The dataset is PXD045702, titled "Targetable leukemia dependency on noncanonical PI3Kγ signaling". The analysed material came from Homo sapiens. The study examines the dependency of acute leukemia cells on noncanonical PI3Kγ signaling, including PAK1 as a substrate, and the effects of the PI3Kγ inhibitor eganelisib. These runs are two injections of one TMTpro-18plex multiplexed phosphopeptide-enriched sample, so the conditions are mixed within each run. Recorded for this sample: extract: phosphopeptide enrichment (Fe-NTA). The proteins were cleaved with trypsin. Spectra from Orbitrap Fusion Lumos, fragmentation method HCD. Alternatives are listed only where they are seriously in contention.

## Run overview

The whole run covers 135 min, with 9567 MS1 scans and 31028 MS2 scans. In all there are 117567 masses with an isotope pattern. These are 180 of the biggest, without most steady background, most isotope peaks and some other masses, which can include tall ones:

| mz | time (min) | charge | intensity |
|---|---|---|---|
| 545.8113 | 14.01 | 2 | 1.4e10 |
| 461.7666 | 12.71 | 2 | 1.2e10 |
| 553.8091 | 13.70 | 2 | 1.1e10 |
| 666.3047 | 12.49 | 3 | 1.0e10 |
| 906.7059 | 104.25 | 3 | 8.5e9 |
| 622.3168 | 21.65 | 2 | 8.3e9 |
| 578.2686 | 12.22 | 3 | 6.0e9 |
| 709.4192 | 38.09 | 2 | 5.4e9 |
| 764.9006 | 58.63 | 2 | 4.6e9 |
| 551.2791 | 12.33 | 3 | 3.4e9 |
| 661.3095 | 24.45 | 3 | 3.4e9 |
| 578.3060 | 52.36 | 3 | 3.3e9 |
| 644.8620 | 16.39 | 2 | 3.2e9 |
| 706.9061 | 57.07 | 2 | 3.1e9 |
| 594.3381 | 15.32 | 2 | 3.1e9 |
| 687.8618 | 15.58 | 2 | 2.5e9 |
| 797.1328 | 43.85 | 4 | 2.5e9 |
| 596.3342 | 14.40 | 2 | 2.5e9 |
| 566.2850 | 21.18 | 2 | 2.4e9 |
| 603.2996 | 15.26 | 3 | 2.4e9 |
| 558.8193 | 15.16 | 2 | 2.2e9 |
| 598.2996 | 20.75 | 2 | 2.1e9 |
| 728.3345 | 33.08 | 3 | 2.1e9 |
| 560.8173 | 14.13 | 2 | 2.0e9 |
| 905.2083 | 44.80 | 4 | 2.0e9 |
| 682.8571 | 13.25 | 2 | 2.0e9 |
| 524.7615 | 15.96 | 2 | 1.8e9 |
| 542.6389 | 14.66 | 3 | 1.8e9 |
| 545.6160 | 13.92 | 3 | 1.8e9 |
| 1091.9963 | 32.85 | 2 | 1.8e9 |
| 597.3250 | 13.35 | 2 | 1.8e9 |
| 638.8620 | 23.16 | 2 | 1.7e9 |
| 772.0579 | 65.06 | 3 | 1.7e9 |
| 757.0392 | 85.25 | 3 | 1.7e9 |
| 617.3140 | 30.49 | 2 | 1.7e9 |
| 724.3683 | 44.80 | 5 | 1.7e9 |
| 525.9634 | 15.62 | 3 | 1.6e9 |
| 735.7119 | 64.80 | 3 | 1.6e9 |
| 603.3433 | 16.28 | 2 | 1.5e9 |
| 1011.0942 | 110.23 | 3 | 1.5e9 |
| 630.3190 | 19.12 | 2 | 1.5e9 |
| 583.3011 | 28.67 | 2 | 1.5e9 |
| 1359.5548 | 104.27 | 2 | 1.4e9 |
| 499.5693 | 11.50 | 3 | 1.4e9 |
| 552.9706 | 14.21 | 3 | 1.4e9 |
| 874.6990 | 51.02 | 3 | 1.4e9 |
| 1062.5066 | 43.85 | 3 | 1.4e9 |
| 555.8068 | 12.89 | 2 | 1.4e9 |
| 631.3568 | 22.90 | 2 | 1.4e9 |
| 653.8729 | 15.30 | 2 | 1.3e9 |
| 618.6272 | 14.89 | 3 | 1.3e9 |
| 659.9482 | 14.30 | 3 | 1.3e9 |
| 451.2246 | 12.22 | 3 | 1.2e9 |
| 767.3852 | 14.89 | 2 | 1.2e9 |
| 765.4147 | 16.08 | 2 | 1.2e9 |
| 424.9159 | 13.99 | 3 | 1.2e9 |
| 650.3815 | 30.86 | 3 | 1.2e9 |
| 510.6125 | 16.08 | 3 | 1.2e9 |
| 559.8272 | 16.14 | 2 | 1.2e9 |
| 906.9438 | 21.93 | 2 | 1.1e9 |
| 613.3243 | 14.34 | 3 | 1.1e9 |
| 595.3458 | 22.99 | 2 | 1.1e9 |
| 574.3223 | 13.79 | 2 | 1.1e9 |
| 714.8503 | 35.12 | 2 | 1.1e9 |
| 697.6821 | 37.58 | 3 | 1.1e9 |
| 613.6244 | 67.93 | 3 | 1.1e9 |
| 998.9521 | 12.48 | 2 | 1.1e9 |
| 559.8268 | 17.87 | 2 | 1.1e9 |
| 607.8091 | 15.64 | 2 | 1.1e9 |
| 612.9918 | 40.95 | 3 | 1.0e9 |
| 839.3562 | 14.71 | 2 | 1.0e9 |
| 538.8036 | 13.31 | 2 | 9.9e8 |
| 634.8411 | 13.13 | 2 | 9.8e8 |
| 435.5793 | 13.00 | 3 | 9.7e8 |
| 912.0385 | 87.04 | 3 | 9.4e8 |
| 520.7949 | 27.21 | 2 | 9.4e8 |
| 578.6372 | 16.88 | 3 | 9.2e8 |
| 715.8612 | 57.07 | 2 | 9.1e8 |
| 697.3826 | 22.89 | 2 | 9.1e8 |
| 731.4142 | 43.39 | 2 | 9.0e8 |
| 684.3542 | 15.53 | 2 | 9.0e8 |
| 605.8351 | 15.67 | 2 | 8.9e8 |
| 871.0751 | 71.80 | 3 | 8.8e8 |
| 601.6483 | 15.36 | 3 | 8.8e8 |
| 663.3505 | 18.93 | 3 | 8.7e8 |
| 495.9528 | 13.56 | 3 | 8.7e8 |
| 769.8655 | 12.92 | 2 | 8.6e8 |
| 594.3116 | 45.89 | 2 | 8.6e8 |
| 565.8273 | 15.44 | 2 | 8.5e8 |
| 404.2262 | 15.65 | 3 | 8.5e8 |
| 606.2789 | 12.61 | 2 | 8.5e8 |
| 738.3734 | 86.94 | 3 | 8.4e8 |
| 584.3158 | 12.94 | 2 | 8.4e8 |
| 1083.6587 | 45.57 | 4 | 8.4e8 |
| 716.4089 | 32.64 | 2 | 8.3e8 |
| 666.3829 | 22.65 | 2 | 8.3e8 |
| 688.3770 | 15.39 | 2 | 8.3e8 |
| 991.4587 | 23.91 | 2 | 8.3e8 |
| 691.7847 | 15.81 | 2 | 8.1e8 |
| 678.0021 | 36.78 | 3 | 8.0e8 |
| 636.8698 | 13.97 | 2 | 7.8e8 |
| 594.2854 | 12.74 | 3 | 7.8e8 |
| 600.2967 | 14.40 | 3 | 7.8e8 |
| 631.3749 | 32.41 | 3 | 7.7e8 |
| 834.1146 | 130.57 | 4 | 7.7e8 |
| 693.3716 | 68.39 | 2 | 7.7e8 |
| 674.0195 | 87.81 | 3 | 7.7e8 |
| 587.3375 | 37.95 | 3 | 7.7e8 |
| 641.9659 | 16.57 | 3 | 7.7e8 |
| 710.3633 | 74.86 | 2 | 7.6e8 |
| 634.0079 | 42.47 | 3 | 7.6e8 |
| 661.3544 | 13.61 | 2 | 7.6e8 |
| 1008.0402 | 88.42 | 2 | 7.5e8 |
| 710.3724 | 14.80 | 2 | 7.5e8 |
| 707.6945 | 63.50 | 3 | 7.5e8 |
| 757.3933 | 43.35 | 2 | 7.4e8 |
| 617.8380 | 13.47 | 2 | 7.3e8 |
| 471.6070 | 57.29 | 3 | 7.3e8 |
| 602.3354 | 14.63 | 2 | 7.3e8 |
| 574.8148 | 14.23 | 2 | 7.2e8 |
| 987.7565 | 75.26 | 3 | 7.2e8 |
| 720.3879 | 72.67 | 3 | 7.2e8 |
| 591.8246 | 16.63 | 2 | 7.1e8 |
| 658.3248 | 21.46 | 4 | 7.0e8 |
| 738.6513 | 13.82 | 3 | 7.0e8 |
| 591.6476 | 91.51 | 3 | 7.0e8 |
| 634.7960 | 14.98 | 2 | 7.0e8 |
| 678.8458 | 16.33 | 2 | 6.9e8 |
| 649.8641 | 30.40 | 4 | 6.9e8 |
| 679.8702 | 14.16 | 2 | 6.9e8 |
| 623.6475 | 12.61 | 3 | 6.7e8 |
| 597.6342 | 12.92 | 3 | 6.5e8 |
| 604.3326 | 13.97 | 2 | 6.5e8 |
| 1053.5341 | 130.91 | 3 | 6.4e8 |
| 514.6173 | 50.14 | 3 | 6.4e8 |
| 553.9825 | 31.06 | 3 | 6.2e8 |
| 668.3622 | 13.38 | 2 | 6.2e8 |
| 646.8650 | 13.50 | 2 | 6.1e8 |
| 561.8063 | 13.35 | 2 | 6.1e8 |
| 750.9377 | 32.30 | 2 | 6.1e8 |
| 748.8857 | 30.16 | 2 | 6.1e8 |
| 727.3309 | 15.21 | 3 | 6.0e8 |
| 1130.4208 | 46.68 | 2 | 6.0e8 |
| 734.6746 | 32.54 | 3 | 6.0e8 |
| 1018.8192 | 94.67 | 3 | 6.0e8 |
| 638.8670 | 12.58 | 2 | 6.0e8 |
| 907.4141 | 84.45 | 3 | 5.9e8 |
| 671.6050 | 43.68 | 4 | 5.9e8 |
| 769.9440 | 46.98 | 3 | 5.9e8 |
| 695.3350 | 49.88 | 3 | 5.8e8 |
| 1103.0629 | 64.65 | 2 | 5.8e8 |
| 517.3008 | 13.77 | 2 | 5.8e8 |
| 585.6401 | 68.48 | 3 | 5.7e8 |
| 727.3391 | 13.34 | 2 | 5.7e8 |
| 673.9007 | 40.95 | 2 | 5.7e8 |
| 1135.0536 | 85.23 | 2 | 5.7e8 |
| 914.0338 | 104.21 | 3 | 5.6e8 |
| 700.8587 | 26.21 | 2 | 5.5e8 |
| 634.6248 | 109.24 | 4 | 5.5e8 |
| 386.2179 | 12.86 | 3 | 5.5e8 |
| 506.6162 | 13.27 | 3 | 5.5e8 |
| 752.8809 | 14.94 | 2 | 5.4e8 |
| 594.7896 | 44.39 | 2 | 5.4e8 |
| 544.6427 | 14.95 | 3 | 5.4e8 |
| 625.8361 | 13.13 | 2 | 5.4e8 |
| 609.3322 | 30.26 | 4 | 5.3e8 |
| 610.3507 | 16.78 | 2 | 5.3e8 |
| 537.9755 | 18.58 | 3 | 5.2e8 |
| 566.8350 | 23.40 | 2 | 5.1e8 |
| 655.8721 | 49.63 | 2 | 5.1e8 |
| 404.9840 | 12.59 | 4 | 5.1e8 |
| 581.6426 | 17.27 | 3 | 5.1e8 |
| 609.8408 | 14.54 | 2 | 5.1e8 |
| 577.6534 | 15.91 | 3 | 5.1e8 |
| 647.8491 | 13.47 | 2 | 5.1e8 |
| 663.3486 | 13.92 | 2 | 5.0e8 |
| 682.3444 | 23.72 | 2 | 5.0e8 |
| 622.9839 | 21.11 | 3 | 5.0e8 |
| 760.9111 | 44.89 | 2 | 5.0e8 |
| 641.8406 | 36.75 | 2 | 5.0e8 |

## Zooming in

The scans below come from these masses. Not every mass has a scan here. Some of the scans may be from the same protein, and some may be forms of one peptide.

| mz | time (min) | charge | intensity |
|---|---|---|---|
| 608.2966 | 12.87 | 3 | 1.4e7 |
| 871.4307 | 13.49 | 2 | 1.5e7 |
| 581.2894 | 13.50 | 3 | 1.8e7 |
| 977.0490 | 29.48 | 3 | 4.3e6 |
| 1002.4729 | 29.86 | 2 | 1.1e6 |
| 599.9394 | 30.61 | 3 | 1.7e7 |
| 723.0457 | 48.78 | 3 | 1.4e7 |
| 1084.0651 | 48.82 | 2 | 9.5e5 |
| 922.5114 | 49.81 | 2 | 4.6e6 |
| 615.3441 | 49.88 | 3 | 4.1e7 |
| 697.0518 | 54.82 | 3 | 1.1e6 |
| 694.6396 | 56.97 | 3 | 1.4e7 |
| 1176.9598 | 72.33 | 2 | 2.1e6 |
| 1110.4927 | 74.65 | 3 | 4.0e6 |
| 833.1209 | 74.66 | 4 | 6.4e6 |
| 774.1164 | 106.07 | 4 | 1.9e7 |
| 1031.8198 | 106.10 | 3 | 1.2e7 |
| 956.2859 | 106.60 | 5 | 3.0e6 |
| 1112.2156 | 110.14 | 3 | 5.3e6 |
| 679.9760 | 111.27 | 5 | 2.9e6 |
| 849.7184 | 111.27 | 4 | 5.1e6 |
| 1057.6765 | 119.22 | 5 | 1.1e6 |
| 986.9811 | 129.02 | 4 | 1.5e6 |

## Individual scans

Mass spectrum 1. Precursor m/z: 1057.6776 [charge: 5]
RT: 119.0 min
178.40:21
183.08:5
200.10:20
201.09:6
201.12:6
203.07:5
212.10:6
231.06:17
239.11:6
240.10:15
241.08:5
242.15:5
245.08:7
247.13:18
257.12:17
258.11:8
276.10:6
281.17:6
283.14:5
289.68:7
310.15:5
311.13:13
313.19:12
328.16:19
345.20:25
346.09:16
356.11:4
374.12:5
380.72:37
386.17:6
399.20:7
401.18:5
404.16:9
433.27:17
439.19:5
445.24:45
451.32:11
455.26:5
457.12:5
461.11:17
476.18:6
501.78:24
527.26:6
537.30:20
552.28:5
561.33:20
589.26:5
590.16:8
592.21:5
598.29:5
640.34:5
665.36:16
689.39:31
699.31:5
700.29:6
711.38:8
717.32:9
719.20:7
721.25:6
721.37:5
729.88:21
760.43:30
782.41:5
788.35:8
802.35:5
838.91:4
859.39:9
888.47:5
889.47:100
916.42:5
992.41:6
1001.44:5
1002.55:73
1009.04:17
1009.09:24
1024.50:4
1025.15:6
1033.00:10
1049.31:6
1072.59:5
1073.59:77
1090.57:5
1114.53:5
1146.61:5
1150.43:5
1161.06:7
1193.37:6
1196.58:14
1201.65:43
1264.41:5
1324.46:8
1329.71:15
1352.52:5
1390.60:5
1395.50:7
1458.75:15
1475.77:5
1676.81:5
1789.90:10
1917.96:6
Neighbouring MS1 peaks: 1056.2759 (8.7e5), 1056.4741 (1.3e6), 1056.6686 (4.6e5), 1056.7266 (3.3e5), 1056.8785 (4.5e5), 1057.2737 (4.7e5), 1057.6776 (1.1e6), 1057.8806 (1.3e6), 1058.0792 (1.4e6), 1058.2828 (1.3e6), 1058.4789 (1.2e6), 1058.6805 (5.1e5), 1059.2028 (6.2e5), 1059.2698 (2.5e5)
Possible sequences: unknown

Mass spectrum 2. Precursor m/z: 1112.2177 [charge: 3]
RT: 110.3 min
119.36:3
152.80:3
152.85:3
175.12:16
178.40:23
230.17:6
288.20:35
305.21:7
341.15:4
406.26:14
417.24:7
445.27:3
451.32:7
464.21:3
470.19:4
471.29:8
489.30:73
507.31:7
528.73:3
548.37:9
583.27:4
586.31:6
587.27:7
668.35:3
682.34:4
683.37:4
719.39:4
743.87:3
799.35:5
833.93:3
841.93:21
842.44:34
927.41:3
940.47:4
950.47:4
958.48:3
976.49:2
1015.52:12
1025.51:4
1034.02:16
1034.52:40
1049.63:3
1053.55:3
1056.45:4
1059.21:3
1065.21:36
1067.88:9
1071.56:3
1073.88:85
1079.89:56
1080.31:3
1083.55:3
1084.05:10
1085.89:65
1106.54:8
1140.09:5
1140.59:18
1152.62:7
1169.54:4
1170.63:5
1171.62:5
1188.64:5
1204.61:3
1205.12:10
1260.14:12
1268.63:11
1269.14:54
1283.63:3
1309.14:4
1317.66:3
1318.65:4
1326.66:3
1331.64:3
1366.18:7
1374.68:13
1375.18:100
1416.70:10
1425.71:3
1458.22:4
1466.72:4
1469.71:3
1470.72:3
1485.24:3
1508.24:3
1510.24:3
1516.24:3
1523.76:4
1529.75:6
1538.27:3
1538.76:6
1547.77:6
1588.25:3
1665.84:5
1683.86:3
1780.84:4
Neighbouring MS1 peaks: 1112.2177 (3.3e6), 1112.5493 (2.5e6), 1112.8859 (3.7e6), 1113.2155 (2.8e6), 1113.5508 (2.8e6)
Possible sequences:
1. (tmtpro)-TT(ph)PDQELVPASEPVWERPWSVEEIR	0.99
Peak annotations: [(175.12, "y1"), (288.20, "y2"), (305.21, "cleaved tag"), (341.15, "int. PDQ"), (406.26, "b1"), (417.24, "y3"), (470.19, "int. PDQE"), (489.30, "b2-H3PO4"), (583.27, "int. PDQEL"), (586.31, "y9++"), (587.27, "b2"), (668.35, "int. PVWER"), (682.34, "int. PDQELV"), (743.87, "y11++"), (799.35, "b4"), (841.93, "y13++"), (842.44, "y13++ iso1"), (927.41, "b5"), (958.48, "b6-H3PO4"), (976.49, "y16-H2O++"), (1015.52, "y8"), (1025.51, "y17-NH3++"), (1034.02, "y17++"), (1056.45, "b6"), (1071.56, "b7-H3PO4"), (1083.55, "y18++"), (1106.54, "parent-NH3+++"), (1140.09, "y19++"), (1169.54, "b7"), (1170.63, "b8-H3PO4"), (1171.62, "y9"), (1204.61, "y20++"), (1260.14, "y21-NH3++"), (1283.63, "y10-NH3"), (1366.18, "y23-NH3++"), (1374.68, "y23++"), (1469.71, "y11-NH3"), (1470.72, "y11-NH3 iso1"), (1665.84, "y13-NH3")]

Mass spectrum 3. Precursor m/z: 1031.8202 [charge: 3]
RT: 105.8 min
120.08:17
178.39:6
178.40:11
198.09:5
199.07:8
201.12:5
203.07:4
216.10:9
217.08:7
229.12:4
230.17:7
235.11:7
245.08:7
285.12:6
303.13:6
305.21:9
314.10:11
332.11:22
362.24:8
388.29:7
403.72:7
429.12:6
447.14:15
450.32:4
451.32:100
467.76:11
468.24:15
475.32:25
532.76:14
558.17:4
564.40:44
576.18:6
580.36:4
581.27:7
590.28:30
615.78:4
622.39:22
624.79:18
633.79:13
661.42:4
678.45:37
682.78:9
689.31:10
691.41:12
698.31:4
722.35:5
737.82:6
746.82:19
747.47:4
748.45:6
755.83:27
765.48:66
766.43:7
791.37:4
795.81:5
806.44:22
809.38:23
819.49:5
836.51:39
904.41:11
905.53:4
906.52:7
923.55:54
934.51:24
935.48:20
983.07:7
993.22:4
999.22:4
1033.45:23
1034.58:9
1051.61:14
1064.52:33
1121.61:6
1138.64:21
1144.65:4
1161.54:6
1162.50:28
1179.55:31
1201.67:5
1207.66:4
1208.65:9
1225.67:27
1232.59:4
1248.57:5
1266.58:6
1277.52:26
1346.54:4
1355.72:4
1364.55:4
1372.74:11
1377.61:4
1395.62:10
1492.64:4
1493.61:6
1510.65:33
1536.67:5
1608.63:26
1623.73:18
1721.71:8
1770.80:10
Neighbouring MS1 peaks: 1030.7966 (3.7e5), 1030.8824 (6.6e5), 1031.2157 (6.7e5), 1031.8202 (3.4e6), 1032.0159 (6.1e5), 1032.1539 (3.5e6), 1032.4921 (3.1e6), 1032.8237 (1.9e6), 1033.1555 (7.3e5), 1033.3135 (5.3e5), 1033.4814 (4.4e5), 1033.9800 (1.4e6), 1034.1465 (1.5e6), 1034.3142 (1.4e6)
Possible sequences:
1. (tmtpro)-GLFS(ph)DEEDSEDLFSSQSASNLK(tmtpro)	0.99
Peak annotations: [(120.08, "imm. F"), (198.09, "int. SQ-H2O"), (199.07, "int. SE-H2O"), (201.12, "int. DL-CO"), (203.07, "int. DS"), (216.10, "int. SQ"), (217.08, "int. SE"), (229.12, "int. DL"), (235.11, "int. FS"), (245.08, "int. DE"), (285.12, "int. SSQ-H2O"), (303.13, "int. SSQ"), (305.21, "cleaved tag"), (314.10, "int. EDS-H2O"), (332.11, "int. EDS"), (362.24, "b1"), (447.14, "int. DSED"), (451.32, "y1"), (475.32, "b2"), (564.40, "y2"), (622.39, "b3"), (661.42, "y3-NH3"), (678.45, "y3"), (691.41, "b4-H3PO4"), (747.47, "y4-H2O"), (748.45, "y4-NH3"), (765.48, "y4"), (806.44, "b5-H3PO4"), (819.49, "y5-NH3"), (836.51, "y5"), (904.41, "b5"), (905.53, "y6-H2O"), (906.52, "y6-NH3"), (923.55, "y6"), (935.48, "b6-H3PO4"), (1033.45, "b6"), (1034.58, "y7-NH3"), (1051.61, "y7"), (1064.52, "b7-H3PO4"), (1121.61, "y8-NH3"), (1138.64, "y8"), (1162.50, "b7"), (1179.55, "b8-H3PO4"), (1207.66, "y9-H2O"), (1208.65, "y9-NH3"), (1225.67, "y9"), (1266.58, "b9-H3PO4"), (1277.52, "b8"), (1346.54, "b9-H2O"), (1355.72, "y10-NH3"), (1364.55, "b9"), (1372.74, "y10"), (1395.62, "b10-H3PO4"), (1510.65, "b11-H3PO4"), (1608.63, "b11"), (1623.73, "b12-H3PO4"), (1721.71, "b12"), (1770.80, "b13-H3PO4")]

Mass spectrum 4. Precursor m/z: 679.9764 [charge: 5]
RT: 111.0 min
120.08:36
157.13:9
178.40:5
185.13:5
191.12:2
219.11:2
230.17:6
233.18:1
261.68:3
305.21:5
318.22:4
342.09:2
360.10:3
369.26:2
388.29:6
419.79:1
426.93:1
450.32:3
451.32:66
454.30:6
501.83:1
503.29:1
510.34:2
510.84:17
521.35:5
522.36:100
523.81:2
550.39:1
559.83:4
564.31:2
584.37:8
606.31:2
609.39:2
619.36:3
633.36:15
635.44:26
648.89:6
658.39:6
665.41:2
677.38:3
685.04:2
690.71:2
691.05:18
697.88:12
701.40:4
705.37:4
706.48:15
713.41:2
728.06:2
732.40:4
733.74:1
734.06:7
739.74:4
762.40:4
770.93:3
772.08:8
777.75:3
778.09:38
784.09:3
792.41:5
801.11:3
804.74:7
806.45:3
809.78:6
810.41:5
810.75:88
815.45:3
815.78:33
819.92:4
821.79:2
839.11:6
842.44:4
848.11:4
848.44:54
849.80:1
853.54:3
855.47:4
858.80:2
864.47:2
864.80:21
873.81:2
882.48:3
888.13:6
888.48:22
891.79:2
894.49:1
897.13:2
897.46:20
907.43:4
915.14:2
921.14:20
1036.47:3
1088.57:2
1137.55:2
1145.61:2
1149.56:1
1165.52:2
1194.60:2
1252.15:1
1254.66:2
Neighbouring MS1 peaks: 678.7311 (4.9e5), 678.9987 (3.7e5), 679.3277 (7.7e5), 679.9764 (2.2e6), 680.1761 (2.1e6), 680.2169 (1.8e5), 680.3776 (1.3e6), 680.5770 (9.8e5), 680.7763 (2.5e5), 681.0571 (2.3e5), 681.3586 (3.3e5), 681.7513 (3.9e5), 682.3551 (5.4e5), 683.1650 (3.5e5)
Possible sequences:
1. (tmtpro)-K(tmtpro)TS(ph)LFEEDK(tmtpro)EDDLFAIAK(tmtpro)	0.90
2. (tmtpro)-K(tmtpro)T(ph)SLFEEDK(tmtpro)EDDLFAIAK(tmtpro)	0.10
Peak annotations for the leading candidate: [(120.08, "imm. F"), (157.13, "int. AI-CO"), (185.13, "int. AI"), (191.12, "int. FA-CO"), (219.11, "int. FA"), (261.68, "y2++"), (305.21, "cleaved tag"), (318.22, "y3++"), (342.09, "int. EDD-H2O"), (360.10, "int. EDD"), (369.26, "b1++"), (419.79, "b2++"), (451.32, "y1"), (454.30, "b3-H3PO4++"), (503.29, "b3++"), (510.84, "b4-H3PO4++"), (522.36, "y2"), (559.83, "b4++"), (584.37, "b5-H3PO4++"), (633.36, "b5++"), (635.44, "y3"), (648.89, "b6-H3PO4++"), (677.38, "int. EDK(tmtpro)"), (691.05, "b9+++"), (697.88, "b6++"), (706.48, "y4"), (713.41, "b7-H3PO4++"), (734.06, "b10+++"), (762.40, "b7++"), (770.93, "b8-H3PO4++"), (792.41, "int. DK(tmtpro)ED"), (810.75, "b12+++"), (819.92, "b8++"), (848.44, "b13+++"), (853.54, "y5"), (897.46, "b14+++"), (921.14, "b15+++")]

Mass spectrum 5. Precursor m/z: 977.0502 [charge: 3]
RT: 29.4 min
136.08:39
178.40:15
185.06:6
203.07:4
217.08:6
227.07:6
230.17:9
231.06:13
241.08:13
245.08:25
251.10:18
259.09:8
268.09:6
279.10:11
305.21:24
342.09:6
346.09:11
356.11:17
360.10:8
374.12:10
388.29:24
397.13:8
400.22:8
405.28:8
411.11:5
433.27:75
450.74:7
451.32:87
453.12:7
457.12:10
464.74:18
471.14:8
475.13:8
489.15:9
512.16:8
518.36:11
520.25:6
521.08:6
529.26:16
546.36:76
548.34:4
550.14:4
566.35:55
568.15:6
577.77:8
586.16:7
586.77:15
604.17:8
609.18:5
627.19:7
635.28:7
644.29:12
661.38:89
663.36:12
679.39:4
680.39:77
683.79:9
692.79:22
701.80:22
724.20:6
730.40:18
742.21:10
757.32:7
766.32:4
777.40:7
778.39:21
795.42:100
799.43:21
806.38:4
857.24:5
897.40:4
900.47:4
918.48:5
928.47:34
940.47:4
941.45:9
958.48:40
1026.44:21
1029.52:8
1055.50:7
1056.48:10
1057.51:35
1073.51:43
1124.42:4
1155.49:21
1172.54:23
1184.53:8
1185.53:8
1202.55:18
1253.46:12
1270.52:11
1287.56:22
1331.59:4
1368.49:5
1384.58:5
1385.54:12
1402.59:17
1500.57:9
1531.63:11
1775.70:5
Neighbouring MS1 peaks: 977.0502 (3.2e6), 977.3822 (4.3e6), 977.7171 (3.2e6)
Possible sequences:
1. (tmtpro)-QIDS(ph)S(ph)EEDDDEEDYDNDK(tmtpro)	0.99
Peak annotations: [(136.08, "imm. Y"), (203.07, "int. DD-CO"), (217.08, "int. ED-CO"), (227.07, "int. ED-H2O"), (231.06, "int. DD"), (241.08, "int. EE-H2O"), (245.08, "int. ED"), (251.10, "int. DY-CO"), (259.09, "int. EE"), (279.10, "int. DY"), (305.21, "cleaved tag"), (342.09, "int. EDD-H2O"), (346.09, "int. DDD"), (356.11, "int. EED-H2O"), (360.10, "int. EDD"), (374.12, "int. EED"), (405.28, "a1"), (433.27, "b1"), (451.32, "y1"), (475.13, "int. EDDD"), (489.15, "int. EEDD"), (518.36, "a2"), (546.36, "b2"), (548.34, "y2-H2O"), (566.35, "y2"), (661.38, "b3"), (663.36, "y3-NH3"), (680.39, "y3"), (730.40, "b4-H3PO4"), (777.40, "y4-H2O"), (778.39, "y4-NH3"), (795.42, "y4"), (897.40, "b5-H3PO4"), (940.47, "y5-H2O"), (941.45, "y5-NH3"), (958.48, "y5"), (1026.44, "b6-H3PO4"), (1055.50, "y6-H2O"), (1056.48, "y6-NH3"), (1073.51, "y6"), (1124.42, "b6"), (1155.49, "b7-H3PO4"), (1184.53, "y7-H2O"), (1185.53, "y7-NH3"), (1202.55, "y7"), (1253.46, "b7"), (1270.52, "b8-H3PO4"), (1331.59, "y8"), (1368.49, "b8"), (1385.54, "b9-H3PO4"), (1500.57, "b10-H3PO4")]

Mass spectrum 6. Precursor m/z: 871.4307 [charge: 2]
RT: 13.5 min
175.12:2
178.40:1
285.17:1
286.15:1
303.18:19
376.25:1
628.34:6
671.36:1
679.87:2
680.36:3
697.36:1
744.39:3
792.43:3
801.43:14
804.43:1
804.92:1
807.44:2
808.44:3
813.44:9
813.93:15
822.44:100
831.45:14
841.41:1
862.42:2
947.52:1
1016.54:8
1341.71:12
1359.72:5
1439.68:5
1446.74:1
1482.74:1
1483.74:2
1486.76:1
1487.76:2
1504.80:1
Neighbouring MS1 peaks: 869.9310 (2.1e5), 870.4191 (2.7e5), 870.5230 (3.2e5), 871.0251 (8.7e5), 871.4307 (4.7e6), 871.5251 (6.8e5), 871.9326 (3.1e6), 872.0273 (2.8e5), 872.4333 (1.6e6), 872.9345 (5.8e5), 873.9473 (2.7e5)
Possible sequences:
1. (tmtpro)-ASSSGPRS(ph)PLDQR	0.90
Peak annotations: [(175.12, "y1"), (285.17, "y2-H2O"), (286.15, "y2-NH3"), (303.18, "y2"), (376.25, "b1"), (628.34, "y5"), (671.36, "b11-H3PO4++"), (697.36, "y6-H3PO4"), (822.44, "parent-H3PO4++"), (862.42, "parent-H2O++"), (947.52, "b7"), (1016.54, "b8-H3PO4"), (1341.71, "b11-H3PO4"), (1439.68, "b11")]

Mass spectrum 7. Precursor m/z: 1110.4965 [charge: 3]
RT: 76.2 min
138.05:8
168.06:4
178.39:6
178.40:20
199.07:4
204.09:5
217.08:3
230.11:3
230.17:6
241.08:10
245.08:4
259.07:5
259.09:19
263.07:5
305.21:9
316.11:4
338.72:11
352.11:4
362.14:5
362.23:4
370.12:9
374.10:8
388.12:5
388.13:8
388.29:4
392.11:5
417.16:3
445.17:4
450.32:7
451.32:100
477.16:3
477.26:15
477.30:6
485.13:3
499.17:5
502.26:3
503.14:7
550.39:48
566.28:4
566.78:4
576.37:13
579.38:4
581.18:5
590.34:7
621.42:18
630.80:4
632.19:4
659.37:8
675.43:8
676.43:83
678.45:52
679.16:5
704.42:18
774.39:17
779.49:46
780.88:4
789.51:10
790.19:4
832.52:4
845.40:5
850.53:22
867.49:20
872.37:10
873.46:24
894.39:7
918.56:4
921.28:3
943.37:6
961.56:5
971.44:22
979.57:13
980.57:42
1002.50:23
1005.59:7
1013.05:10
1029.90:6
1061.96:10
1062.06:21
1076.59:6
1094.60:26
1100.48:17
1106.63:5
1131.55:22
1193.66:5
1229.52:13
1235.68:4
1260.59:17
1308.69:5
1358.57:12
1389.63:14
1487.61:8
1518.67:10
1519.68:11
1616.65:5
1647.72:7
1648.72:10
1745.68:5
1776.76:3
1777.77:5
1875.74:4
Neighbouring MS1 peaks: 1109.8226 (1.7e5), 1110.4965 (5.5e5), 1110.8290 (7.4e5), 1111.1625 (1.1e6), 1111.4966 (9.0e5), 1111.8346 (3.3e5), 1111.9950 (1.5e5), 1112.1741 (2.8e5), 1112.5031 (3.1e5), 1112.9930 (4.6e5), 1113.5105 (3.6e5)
Possible sequences:
1. (tmtpro)-GDLS(ph)DVEEEEEEEM(ox)DVDEATGAVK(tmtpro)	0.99
Peak annotations: [(217.08, "int. DE-CO"), (230.11, "int. ATG"), (241.08, "int. EE-H2O"), (245.08, "int. DE"), (259.09, "int. EE"), (263.07, "int. M(ox)D"), (305.21, "cleaved tag"), (316.11, "int. DEA"), (362.14, "int. M(ox)DV"), (362.23, "b1"), (370.12, "int. EEE-H2O"), (374.10, "int. EM(ox)D-H2O"), (388.13, "int. EEE"), (392.11, "int. EM(ox)D"), (417.16, "int. DEAT"), (451.32, "y1"), (477.16, "int. M(ox)DVD"), (477.26, "b2"), (550.39, "y2"), (590.34, "b3"), (621.42, "y3"), (659.37, "b4-H3PO4"), (678.45, "y4"), (774.39, "b5-H3PO4"), (779.49, "y5"), (832.52, "y6-H2O"), (850.53, "y6"), (872.37, "b5"), (873.46, "b6-H3PO4"), (961.56, "y7-H2O"), (971.44, "b6"), (979.57, "y7"), (1002.50, "b7-H3PO4"), (1076.59, "y8-H2O"), (1094.60, "y8"), (1100.48, "b7"), (1131.55, "b8-H3PO4"), (1193.66, "y9"), (1229.52, "b8"), (1260.59, "b9-H3PO4"), (1308.69, "y10"), (1358.57, "b9"), (1389.63, "b10-H3PO4"), (1487.61, "b10"), (1518.67, "b11-H3PO4"), (1519.68, "b11-H3PO4 iso1"), (1616.65, "b11"), (1647.72, "b12-H3PO4"), (1648.72, "b12-H3PO4 iso1"), (1745.68, "b12"), (1776.76, "b13-H3PO4"), (1777.77, "b13-H3PO4 iso1")]

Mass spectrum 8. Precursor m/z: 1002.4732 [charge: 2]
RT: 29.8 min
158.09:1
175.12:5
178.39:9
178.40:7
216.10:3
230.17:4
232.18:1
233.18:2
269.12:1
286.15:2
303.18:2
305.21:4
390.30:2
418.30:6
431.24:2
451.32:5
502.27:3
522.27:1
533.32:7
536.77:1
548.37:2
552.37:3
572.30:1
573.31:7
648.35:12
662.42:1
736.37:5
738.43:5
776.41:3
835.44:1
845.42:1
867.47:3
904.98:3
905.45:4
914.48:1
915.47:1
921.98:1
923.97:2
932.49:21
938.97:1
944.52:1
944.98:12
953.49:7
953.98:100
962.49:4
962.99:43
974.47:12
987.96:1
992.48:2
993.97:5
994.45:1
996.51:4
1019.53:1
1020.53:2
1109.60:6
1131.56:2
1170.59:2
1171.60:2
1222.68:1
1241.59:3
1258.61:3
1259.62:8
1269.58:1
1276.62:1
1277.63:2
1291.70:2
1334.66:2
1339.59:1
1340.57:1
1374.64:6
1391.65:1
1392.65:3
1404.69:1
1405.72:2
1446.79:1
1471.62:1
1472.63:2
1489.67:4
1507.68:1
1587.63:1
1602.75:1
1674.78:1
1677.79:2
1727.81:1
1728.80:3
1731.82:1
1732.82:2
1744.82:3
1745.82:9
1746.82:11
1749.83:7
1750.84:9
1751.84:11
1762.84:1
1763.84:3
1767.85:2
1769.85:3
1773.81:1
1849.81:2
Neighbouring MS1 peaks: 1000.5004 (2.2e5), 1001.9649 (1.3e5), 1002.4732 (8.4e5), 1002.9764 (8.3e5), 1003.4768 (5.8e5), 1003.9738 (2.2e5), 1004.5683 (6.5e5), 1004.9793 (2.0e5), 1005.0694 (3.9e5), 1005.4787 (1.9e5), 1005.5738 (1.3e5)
Possible sequences:
1. (tmtpro)-LDDQES(ph)PVYAAQQR	0.99
Peak annotations: [(158.09, "y1-NH3"), (175.12, "y1"), (286.15, "y2-NH3"), (303.18, "y2"), (305.21, "cleaved tag"), (390.30, "a1"), (418.30, "b1"), (431.24, "y3"), (502.27, "y4"), (533.32, "b2"), (573.31, "y5"), (648.35, "b3"), (736.37, "y6"), (776.41, "b4"), (835.44, "y7"), (905.45, "b5"), (915.47, "y8-NH3"), (932.49, "y8"), (953.49, "parent-H3PO4++"), (974.47, "b6-H3PO4"), (993.97, "parent-NH3++"), (1170.59, "b8-H3PO4"), (1171.60, "b8-H3PO4 iso1"), (1258.61, "y11-H3PO4"), (1404.69, "b10-H3PO4"), (1471.62, "y12")]

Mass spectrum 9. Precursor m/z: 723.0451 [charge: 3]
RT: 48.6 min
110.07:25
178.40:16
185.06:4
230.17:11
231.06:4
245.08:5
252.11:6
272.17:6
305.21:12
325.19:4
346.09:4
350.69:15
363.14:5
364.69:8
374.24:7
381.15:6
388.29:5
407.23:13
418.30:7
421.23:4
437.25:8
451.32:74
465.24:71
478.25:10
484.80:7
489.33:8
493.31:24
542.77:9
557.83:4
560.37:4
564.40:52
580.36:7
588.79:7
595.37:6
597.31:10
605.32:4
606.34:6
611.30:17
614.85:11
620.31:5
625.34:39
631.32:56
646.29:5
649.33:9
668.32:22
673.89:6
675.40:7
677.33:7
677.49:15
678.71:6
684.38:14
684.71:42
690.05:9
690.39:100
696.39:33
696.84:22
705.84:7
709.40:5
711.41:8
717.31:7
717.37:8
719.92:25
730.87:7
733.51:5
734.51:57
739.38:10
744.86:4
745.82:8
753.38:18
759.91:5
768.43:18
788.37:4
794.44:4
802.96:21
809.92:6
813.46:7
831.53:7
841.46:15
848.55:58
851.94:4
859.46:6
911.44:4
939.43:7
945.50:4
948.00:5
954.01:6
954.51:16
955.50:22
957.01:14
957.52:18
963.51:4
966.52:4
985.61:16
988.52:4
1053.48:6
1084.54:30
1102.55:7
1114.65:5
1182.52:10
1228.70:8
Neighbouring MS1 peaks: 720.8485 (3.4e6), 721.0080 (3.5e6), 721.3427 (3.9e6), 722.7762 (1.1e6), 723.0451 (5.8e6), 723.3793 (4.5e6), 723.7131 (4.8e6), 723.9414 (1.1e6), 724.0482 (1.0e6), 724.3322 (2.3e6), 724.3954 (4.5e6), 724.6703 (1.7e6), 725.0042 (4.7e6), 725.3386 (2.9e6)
Possible sequences:
1. (tmtpro)-C(cam)PS(ph)PINEHNGLIK(tmtpro)	0.99
Peak annotations: [(110.07, "imm. H"), (252.11, "int. HN"), (305.21, "cleaved tag"), (325.19, "int. PIN"), (363.14, "int. NEH-H2O"), (381.15, "int. NEH"), (437.25, "a1"), (451.32, "y1"), (465.24, "b1"), (484.80, "y6-NH3++"), (493.31, "y6++"), (557.83, "y7++"), (564.40, "y2"), (606.34, "y8-NH3++"), (611.30, "b8-H3PO4++"), (614.85, "y8++"), (631.32, "b3-H3PO4"), (668.32, "b9-H3PO4++"), (677.49, "y3"), (690.39, "parent-H3PO4+++"), (696.84, "b10-H3PO4++"), (711.41, "y10-NH3++"), (717.31, "b9++"), (717.37, "parent-NH3+++"), (719.92, "y10++"), (734.51, "y4"), (745.82, "b10++"), (753.38, "b11-H3PO4++"), (802.96, "y12-H3PO4++"), (809.92, "b12-H3PO4++"), (831.53, "y5-NH3"), (841.46, "b5-H3PO4"), (848.55, "y5"), (851.94, "y12++"), (911.44, "a5"), (939.43, "b5"), (955.50, "b6-H3PO4"), (985.61, "y6"), (1053.48, "b6"), (1084.54, "b7-H3PO4"), (1114.65, "y7"), (1182.52, "b7"), (1228.70, "y8")]

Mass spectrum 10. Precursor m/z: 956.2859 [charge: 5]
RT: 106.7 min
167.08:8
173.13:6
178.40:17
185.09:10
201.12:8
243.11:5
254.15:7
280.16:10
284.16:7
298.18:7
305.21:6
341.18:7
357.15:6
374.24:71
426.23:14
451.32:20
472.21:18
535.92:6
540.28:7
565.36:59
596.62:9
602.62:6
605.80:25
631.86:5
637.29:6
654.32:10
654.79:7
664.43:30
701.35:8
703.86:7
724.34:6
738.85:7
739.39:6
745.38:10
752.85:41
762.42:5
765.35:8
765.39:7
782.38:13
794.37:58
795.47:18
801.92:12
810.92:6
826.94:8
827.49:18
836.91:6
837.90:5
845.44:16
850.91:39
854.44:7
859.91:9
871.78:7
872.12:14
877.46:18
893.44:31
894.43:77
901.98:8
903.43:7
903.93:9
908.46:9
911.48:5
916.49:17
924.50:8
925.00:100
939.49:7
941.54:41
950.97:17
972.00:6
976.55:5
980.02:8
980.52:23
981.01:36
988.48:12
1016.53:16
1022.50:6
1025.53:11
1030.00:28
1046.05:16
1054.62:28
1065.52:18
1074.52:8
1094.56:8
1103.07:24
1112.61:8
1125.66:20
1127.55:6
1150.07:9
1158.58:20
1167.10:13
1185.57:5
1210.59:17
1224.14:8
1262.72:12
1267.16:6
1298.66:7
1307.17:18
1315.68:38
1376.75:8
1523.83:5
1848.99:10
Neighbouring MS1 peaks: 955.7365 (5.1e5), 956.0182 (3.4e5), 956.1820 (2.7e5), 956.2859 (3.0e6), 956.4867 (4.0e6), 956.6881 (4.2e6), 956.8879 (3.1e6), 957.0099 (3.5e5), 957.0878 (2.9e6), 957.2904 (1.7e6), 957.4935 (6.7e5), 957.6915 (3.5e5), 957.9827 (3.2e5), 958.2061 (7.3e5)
Possible sequences:
1. (tmtpro)-S(ph)PPVQPHT(ph)PVTISLGTAPSLQNNQPVEFNHAINYVNK(tmtpro)	0.99
Peak annotations: [(167.08, "int. PS-H2O"), (173.13, "int. VT-CO"), (185.09, "int. PS"), (201.12, "int. VT"), (243.11, "int. QN"), (280.16, "int. PVT-H2O"), (298.18, "int. PVT"), (305.21, "cleaved tag"), (357.15, "int. QNN"), (426.23, "int. PSLQ"), (451.32, "y1"), (472.21, "b1"), (540.28, "int. PSLQN"), (565.36, "y2"), (605.80, "b8-H3PO4++"), (631.86, "y8++"), (654.32, "b9-H3PO4++"), (654.79, "b8++"), (664.43, "y3"), (703.86, "b10-H3PO4++"), (724.34, "int. PVEFNH"), (752.85, "b10++"), (762.42, "y10++"), (765.39, "b4"), (794.37, "b11-H2O++"), (795.47, "b5-H3PO4"), (810.92, "b12-H3PO4++"), (826.94, "y11++"), (827.49, "y4"), (850.91, "b12-H2O++"), (854.44, "b13-H3PO4++"), (859.91, "b12++"), (877.46, "y20+++"), (893.44, "b5"), (894.43, "b13-H2O++"), (903.43, "b13++"), (903.93, "b13++ iso1"), (916.49, "y13-NH3++"), (924.50, "y5-NH3"), (925.00, "y13++"), (939.49, "b15-H3PO4++"), (941.54, "y5"), (950.97, "b14-H2O++"), (980.02, "y14-H2O++"), (980.52, "y14-NH3++"), (981.01, "y14-NH3++ iso1"), (988.48, "b15++"), (1025.53, "b17-H3PO4++"), (1030.00, "b16-H2O++"), (1046.05, "y15++"), (1054.62, "y6"), (1065.52, "b17-H2O++"), (1074.52, "b17++"), (1094.56, "y16-NH3++"), (1103.07, "y16++"), (1125.66, "y7"), (1127.55, "b7"), (1158.58, "y17-NH3++"), (1167.10, "y17++"), (1210.59, "b8-H3PO4"), (1262.72, "y8"), (1267.16, "y19++"), (1307.17, "y20-NH3++"), (1315.68, "y20++"), (1376.75, "y9"), (1523.83, "y10"), (1848.99, "y13")]

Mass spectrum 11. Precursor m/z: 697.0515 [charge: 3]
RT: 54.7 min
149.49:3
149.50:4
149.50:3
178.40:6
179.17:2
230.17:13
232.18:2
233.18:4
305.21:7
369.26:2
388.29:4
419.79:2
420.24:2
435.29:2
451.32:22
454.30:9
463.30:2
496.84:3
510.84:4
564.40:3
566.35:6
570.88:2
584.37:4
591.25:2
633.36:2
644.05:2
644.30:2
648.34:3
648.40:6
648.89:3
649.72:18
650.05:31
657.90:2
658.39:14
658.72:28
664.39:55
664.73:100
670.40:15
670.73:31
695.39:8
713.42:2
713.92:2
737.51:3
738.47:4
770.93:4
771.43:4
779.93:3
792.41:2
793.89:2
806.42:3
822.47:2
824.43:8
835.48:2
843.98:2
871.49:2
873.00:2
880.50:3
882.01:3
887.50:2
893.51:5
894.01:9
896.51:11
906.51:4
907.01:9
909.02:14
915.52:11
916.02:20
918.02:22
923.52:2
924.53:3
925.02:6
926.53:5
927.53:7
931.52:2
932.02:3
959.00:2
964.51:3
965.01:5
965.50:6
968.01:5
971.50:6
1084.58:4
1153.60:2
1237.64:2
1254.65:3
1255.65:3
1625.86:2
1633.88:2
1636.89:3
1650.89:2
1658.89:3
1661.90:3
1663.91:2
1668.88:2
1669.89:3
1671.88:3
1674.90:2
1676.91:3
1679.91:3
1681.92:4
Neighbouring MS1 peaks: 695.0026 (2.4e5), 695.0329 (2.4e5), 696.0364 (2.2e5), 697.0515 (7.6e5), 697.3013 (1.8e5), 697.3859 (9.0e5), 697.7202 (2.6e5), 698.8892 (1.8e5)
Compared with scan 4, this peptide measures about 1306.71 Da lighter. Shared peaks include that scan's b1++, b2++, b5++ and y1.
Possible sequences:
1. (tmtpro)-K(tmtpro)TS(ph)LFEEDK(tmtpro)	0.98
Peak annotations: [(305.21, "cleaved tag"), (369.26, "b1++"), (419.79, "b2++"), (451.32, "y1"), (454.30, "b3-H3PO4++"), (510.84, "b4-H3PO4++"), (566.35, "y2"), (584.37, "b5-H3PO4++"), (633.36, "b5++"), (648.89, "b6-H3PO4++"), (664.39, "parent-H3PO4+++"), (664.73, "parent-H3PO4+++ iso1"), (695.39, "y3"), (713.42, "b7-H3PO4++"), (713.92, "b7-H3PO4++ iso1"), (737.51, "b1"), (770.93, "b8-H3PO4++"), (771.43, "b8-H3PO4++ iso1"), (806.42, "y4-H2O"), (824.43, "y4"), (971.50, "y5"), (1084.58, "y6"), (1153.60, "y7-H3PO4"), (1254.65, "y8-H3PO4"), (1255.65, "y8-H3PO4 iso1")]

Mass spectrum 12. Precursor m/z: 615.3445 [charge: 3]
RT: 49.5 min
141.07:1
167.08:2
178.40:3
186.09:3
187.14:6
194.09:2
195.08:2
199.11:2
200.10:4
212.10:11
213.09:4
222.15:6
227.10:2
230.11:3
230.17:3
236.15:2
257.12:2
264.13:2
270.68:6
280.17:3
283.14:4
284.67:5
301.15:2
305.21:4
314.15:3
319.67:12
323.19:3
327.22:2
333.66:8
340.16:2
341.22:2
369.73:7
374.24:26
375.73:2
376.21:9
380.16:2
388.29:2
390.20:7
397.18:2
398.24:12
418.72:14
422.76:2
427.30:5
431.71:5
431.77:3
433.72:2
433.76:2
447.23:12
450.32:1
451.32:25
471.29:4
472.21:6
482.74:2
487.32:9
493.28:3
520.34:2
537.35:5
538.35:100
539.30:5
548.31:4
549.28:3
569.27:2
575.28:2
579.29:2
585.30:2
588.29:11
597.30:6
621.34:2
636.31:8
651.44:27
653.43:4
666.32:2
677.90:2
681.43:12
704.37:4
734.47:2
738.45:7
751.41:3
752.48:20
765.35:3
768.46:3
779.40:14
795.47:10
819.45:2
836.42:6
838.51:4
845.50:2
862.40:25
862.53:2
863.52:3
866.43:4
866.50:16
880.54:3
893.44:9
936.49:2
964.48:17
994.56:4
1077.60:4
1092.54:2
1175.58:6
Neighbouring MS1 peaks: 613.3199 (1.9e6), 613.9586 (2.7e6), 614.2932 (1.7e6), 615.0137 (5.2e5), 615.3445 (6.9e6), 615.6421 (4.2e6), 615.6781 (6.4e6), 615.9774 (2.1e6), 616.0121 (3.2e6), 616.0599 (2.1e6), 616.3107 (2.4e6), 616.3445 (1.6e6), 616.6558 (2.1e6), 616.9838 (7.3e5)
Possible sequences:
1. (tmtpro)-S(ph)PPLGGAQTISK(tmtpro)	0.99
Peak annotations: [(186.09, "int. GGA"), (200.10, "int. AQ"), (212.10, "int. QT-H2O"), (230.11, "int. QT"), (257.12, "int. GAQ"), (283.14, "int. AQT-H2O"), (301.15, "int. AQT"), (305.21, "cleaved tag"), (314.15, "int. GGAQ"), (431.77, "y5-H2O++"), (451.32, "y1"), (471.29, "b2-H3PO4"), (472.21, "b1"), (493.28, "int. PPLGGA"), (520.34, "y2-H2O"), (538.35, "y2"), (569.27, "b2"), (651.44, "y3"), (666.32, "b3"), (677.90, "y11-H2O++"), (681.43, "b4-H3PO4"), (734.47, "y4-H2O"), (738.45, "b5-H3PO4"), (751.41, "a4"), (752.48, "y4"), (779.40, "b4"), (795.47, "b6-H3PO4"), (836.42, "b5"), (862.53, "y5-H2O"), (863.52, "y5-NH3"), (866.50, "b7-H3PO4"), (880.54, "y5"), (893.44, "b6"), (936.49, "a7"), (964.48, "b7"), (994.56, "b8-H3PO4"), (1092.54, "b8"), (1175.58, "b9-H2O")]

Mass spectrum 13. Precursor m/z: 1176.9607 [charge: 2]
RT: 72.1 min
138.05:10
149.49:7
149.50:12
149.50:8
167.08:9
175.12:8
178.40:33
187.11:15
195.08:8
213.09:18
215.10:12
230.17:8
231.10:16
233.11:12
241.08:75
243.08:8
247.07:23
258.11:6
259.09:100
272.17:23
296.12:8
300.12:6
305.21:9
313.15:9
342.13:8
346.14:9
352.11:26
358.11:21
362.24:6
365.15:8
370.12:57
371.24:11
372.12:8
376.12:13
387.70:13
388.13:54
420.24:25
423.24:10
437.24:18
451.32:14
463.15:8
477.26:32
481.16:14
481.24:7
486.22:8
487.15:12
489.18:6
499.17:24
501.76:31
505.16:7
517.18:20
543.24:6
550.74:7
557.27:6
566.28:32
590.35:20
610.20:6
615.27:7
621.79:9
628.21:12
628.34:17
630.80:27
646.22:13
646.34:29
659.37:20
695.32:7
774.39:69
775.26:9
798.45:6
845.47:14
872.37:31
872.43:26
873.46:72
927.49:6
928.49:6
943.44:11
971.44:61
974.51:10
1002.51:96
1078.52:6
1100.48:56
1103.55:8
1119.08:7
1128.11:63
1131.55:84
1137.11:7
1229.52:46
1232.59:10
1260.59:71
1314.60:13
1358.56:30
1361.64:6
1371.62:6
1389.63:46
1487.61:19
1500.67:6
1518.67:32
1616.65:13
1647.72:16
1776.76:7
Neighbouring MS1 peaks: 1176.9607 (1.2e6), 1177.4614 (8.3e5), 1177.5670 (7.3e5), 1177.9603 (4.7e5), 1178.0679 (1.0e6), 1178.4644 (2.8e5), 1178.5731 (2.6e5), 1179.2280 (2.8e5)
Against scan 7, the neutral mass is about 976.56 Da lighter. Recurring here: scan 7's b3, b5, b6, b7, b8, b9, b10 and b11.
Possible sequences:
1. (tmtpro)-GDLS(ph)DVEEEEEEEMDVD	0.99
Peak annotations: [(215.10, "y2-H2O"), (231.10, "int. EE-CO"), (233.11, "y2"), (241.08, "int. EE-H2O"), (247.07, "int. MD"), (259.09, "int. EE"), (305.21, "cleaved tag"), (346.14, "int. MDV"), (358.11, "int. EMD-H2O"), (362.24, "b1"), (370.12, "int. EEE-H2O"), (376.12, "int. EMD"), (388.13, "int. EEE"), (477.26, "b2"), (505.16, "int. EEMD"), (517.18, "int. EEEE"), (590.35, "b3"), (659.37, "b4-H3PO4"), (774.39, "b5-H3PO4"), (872.37, "b5"), (873.46, "b6-H3PO4"), (943.44, "a6"), (971.44, "b6"), (1002.51, "b7-H3PO4"), (1100.48, "b7"), (1131.55, "b8-H3PO4"), (1229.52, "b8"), (1260.59, "b9-H3PO4"), (1358.56, "b9"), (1389.63, "b10-H3PO4"), (1487.61, "b10"), (1518.67, "b11-H3PO4"), (1616.65, "b11"), (1647.72, "b12-H3PO4"), (1776.76, "b13-H3PO4")]

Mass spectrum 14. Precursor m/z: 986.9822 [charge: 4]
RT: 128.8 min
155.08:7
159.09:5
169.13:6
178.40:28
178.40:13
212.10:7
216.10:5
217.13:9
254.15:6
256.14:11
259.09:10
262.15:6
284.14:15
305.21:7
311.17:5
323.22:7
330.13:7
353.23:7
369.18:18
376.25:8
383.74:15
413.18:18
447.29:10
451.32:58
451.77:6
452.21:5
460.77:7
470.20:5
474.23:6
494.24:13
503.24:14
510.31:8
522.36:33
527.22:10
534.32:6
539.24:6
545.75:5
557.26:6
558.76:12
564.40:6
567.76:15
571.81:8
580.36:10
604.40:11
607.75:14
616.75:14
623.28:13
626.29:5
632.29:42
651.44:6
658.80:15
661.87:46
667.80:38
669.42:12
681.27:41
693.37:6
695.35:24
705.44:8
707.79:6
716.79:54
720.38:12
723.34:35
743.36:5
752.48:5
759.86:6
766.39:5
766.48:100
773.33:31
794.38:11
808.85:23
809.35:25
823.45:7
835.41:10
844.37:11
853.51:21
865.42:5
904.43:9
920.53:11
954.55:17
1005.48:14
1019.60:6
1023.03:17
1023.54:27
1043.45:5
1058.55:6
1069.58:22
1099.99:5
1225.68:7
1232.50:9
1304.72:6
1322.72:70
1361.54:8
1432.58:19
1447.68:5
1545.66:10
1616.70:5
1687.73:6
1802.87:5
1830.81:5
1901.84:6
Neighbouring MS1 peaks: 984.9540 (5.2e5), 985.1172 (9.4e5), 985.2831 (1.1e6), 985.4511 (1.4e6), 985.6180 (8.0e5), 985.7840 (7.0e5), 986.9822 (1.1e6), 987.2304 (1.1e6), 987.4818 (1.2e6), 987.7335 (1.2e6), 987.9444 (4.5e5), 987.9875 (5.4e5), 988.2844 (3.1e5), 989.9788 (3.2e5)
Possible sequences:
1. (tmtpro)-AASGEDS(ph)TEEALAAAAAPWEGGPVPGVDTSPFAK(tmtpro)	0.95
2. (tmtpro)-AASGEDST(ph)EEALAAAAAPWEGGPVPGVDTSPFAK(tmtpro)	0.05
Peak annotations for the leading candidate: [(159.09, "imm. W"), (212.10, "int. GGP"), (216.10, "int. ASG"), (254.15, "int. GPV"), (305.21, "cleaved tag"), (311.17, "int. AAAP"), (330.13, "int. EEA"), (369.18, "int. PGVD"), (376.25, "b1"), (383.74, "y4++"), (413.18, "int. PWE"), (447.29, "b2"), (451.32, "y1"), (470.20, "int. PWEG"), (522.36, "y2"), (527.22, "int. PWEGG"), (534.32, "b3"), (557.26, "int. PGVDTS"), (661.87, "y10++"), (669.42, "y3"), (720.38, "b5"), (766.48, "y4"), (835.41, "b6"), (853.51, "y5"), (904.43, "b7-H3PO4"), (954.55, "y6"), (1005.48, "b8-H3PO4"), (1023.03, "y17++"), (1023.54, "y17++ iso1"), (1058.55, "y18++"), (1069.58, "y7"), (1225.68, "y9"), (1232.50, "b9"), (1304.72, "y10-H2O"), (1322.72, "y10"), (1361.54, "b10"), (1432.58, "b11"), (1447.68, "b12-H3PO4"), (1545.66, "b12"), (1616.70, "b13"), (1687.73, "b14"), (1802.87, "b17-H3PO4")]

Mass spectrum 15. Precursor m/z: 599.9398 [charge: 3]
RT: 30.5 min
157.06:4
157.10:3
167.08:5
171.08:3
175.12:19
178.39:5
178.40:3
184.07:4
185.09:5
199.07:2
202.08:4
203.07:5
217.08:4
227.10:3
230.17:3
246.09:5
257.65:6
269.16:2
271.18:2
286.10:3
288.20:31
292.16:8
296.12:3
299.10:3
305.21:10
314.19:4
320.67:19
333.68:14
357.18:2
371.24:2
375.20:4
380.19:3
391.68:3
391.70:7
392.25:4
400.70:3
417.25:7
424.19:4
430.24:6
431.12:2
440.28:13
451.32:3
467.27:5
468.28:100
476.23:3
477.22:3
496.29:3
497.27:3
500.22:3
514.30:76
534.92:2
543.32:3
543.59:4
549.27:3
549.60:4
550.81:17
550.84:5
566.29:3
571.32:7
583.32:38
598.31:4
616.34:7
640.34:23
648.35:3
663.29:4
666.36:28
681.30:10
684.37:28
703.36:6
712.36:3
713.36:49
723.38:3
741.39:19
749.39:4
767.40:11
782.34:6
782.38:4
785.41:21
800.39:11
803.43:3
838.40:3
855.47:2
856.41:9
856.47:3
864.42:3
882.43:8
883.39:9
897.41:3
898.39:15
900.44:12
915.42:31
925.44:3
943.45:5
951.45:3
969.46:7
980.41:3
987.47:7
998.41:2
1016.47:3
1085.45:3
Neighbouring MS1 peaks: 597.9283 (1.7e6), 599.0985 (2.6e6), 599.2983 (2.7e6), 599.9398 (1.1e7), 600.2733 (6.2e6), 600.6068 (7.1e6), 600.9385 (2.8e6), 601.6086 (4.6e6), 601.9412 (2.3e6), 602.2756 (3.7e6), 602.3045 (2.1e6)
Possible sequences:
1. (tmtpro)-YMNSDTTS(ph)PELR	0.99
Peak annotations: [(175.12, "y1"), (184.07, "int. NS-H2O"), (199.07, "int. DT-H2O"), (202.08, "int. NS"), (203.07, "int. SD"), (217.08, "int. DT"), (227.10, "int. PE"), (246.09, "int. MN"), (257.65, "y4++"), (271.18, "y2-NH3"), (288.20, "y2"), (292.16, "y5-H3PO4++"), (305.21, "cleaved tag"), (391.68, "y6++"), (417.25, "y3"), (440.28, "a1"), (468.28, "b1"), (496.29, "y4-H2O"), (497.27, "y4-NH3"), (514.30, "y4"), (571.32, "a2"), (583.32, "y5-H3PO4"), (663.29, "y5-H2O"), (681.30, "y5"), (684.37, "y6-H3PO4"), (713.36, "b3"), (782.34, "y6"), (782.38, "b4-H2O"), (785.41, "y7-H3PO4"), (800.39, "b4"), (883.39, "y7"), (897.41, "b5-H2O"), (898.39, "b5-NH3"), (900.44, "y8-H3PO4"), (915.42, "b5"), (980.41, "y8-H2O"), (987.47, "y9-H3PO4"), (998.41, "y8"), (1016.47, "b6"), (1085.45, "y9")]

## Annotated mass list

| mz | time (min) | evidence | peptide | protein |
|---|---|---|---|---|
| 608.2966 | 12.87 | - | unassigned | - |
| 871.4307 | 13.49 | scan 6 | (tmtpro)-ASSSGPRS(ph)PLDQR | CHD1 |
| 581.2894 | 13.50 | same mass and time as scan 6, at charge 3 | (tmtpro)-ASSSGPRS(ph)PLDQR | CHD1 |
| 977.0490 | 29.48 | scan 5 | (tmtpro)-QIDS(ph)S(ph)EEDDDEEDYDNDK(tmtpro) | CHD1 |
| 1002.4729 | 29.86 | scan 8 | (tmtpro)-LDDQES(ph)PVYAAQQR | SIN3A |
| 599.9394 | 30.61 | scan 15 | (tmtpro)-YMNSDTTS(ph)PELR | SIN3A |
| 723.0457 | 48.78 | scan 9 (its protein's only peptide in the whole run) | (tmtpro)-C(cam)PS(ph)PINEHNGLIK(tmtpro) | FNDC3A (rests on one peptide) |
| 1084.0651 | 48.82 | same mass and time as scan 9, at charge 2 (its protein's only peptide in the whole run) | (tmtpro)-C(cam)PS(ph)PINEHNGLIK(tmtpro) | FNDC3A (rests on one peptide) |
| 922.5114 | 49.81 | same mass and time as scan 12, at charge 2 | (tmtpro)-S(ph)PPLGGAQTISK(tmtpro) | FLI1 |
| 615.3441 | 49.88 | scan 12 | (tmtpro)-S(ph)PPLGGAQTISK(tmtpro) | FLI1 |
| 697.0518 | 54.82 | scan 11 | (tmtpro)-K(tmtpro)TS(ph)LFEEDK(tmtpro) | WASHC2C |
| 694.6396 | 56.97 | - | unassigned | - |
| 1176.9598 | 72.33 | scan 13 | (tmtpro)-GDLS(ph)DVEEEEEEEMDVD | SIN3A |
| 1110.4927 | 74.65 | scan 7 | (tmtpro)-GDLS(ph)DVEEEEEEEM(ox)DVDEATGAVK(tmtpro) | SIN3A |
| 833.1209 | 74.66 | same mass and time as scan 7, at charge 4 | (tmtpro)-GDLS(ph)DVEEEEEEEM(ox)DVDEATGAVK(tmtpro) | SIN3A |
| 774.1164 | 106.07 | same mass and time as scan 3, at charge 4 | (tmtpro)-GLFS(ph)DEEDSEDLFSSQSASNLK(tmtpro) | WASHC2C |
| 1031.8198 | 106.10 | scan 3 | (tmtpro)-GLFS(ph)DEEDSEDLFSSQSASNLK(tmtpro) | WASHC2C |
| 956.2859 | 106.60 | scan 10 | (tmtpro)-S(ph)PPVQPHT(ph)PVTISLGTAPSLQNNQPVEFNHAINYVNK(tmtpro) | SIN3A |
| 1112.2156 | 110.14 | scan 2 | (tmtpro)-TT(ph)PDQELVPASEPVWERPWSVEEIR | WASHC2C |
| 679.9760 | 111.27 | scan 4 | (tmtpro)-K(tmtpro)TS(ph)LFEEDK(tmtpro)EDDLFAIAK(tmtpro) (site uncertain) | WASHC2C |
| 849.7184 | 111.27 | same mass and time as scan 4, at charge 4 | (tmtpro)-K(tmtpro)TS(ph)LFEEDK(tmtpro)EDDLFAIAK(tmtpro) (site uncertain) | WASHC2C |
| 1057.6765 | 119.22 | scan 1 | unassigned | - |
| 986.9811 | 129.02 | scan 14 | (tmtpro)-AASGEDS(ph)TEEALAAAAAPWEGGPVPGVDTSPFAK(tmtpro) (site uncertain) | WASHC2C |

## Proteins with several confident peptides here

- Scans 2, 3, 4, 11 and 14: 5 peptides of WASH complex subunit 2C (WASHC2C, Q9Y4E1). These scans cover residues 5-29, 536-557, 661-678 and 1085-1118 of its 1341 residues.
- Scans 5 and 6: 2 peptides of Chromodomain-helicase-DNA-binding protein 1 (CHD1, O14646). These scans cover residues 212-229 and 1670-1682 of its 1710 residues.
- Scans 7, 8, 10, 13 and 15: 5 peptides of Paired amphipathic helix protein Sin3a (SIN3A, Q96ST3). These scans cover residues 5-18, 277-313, 829-852 and 1105-1116 of its 1273 residues.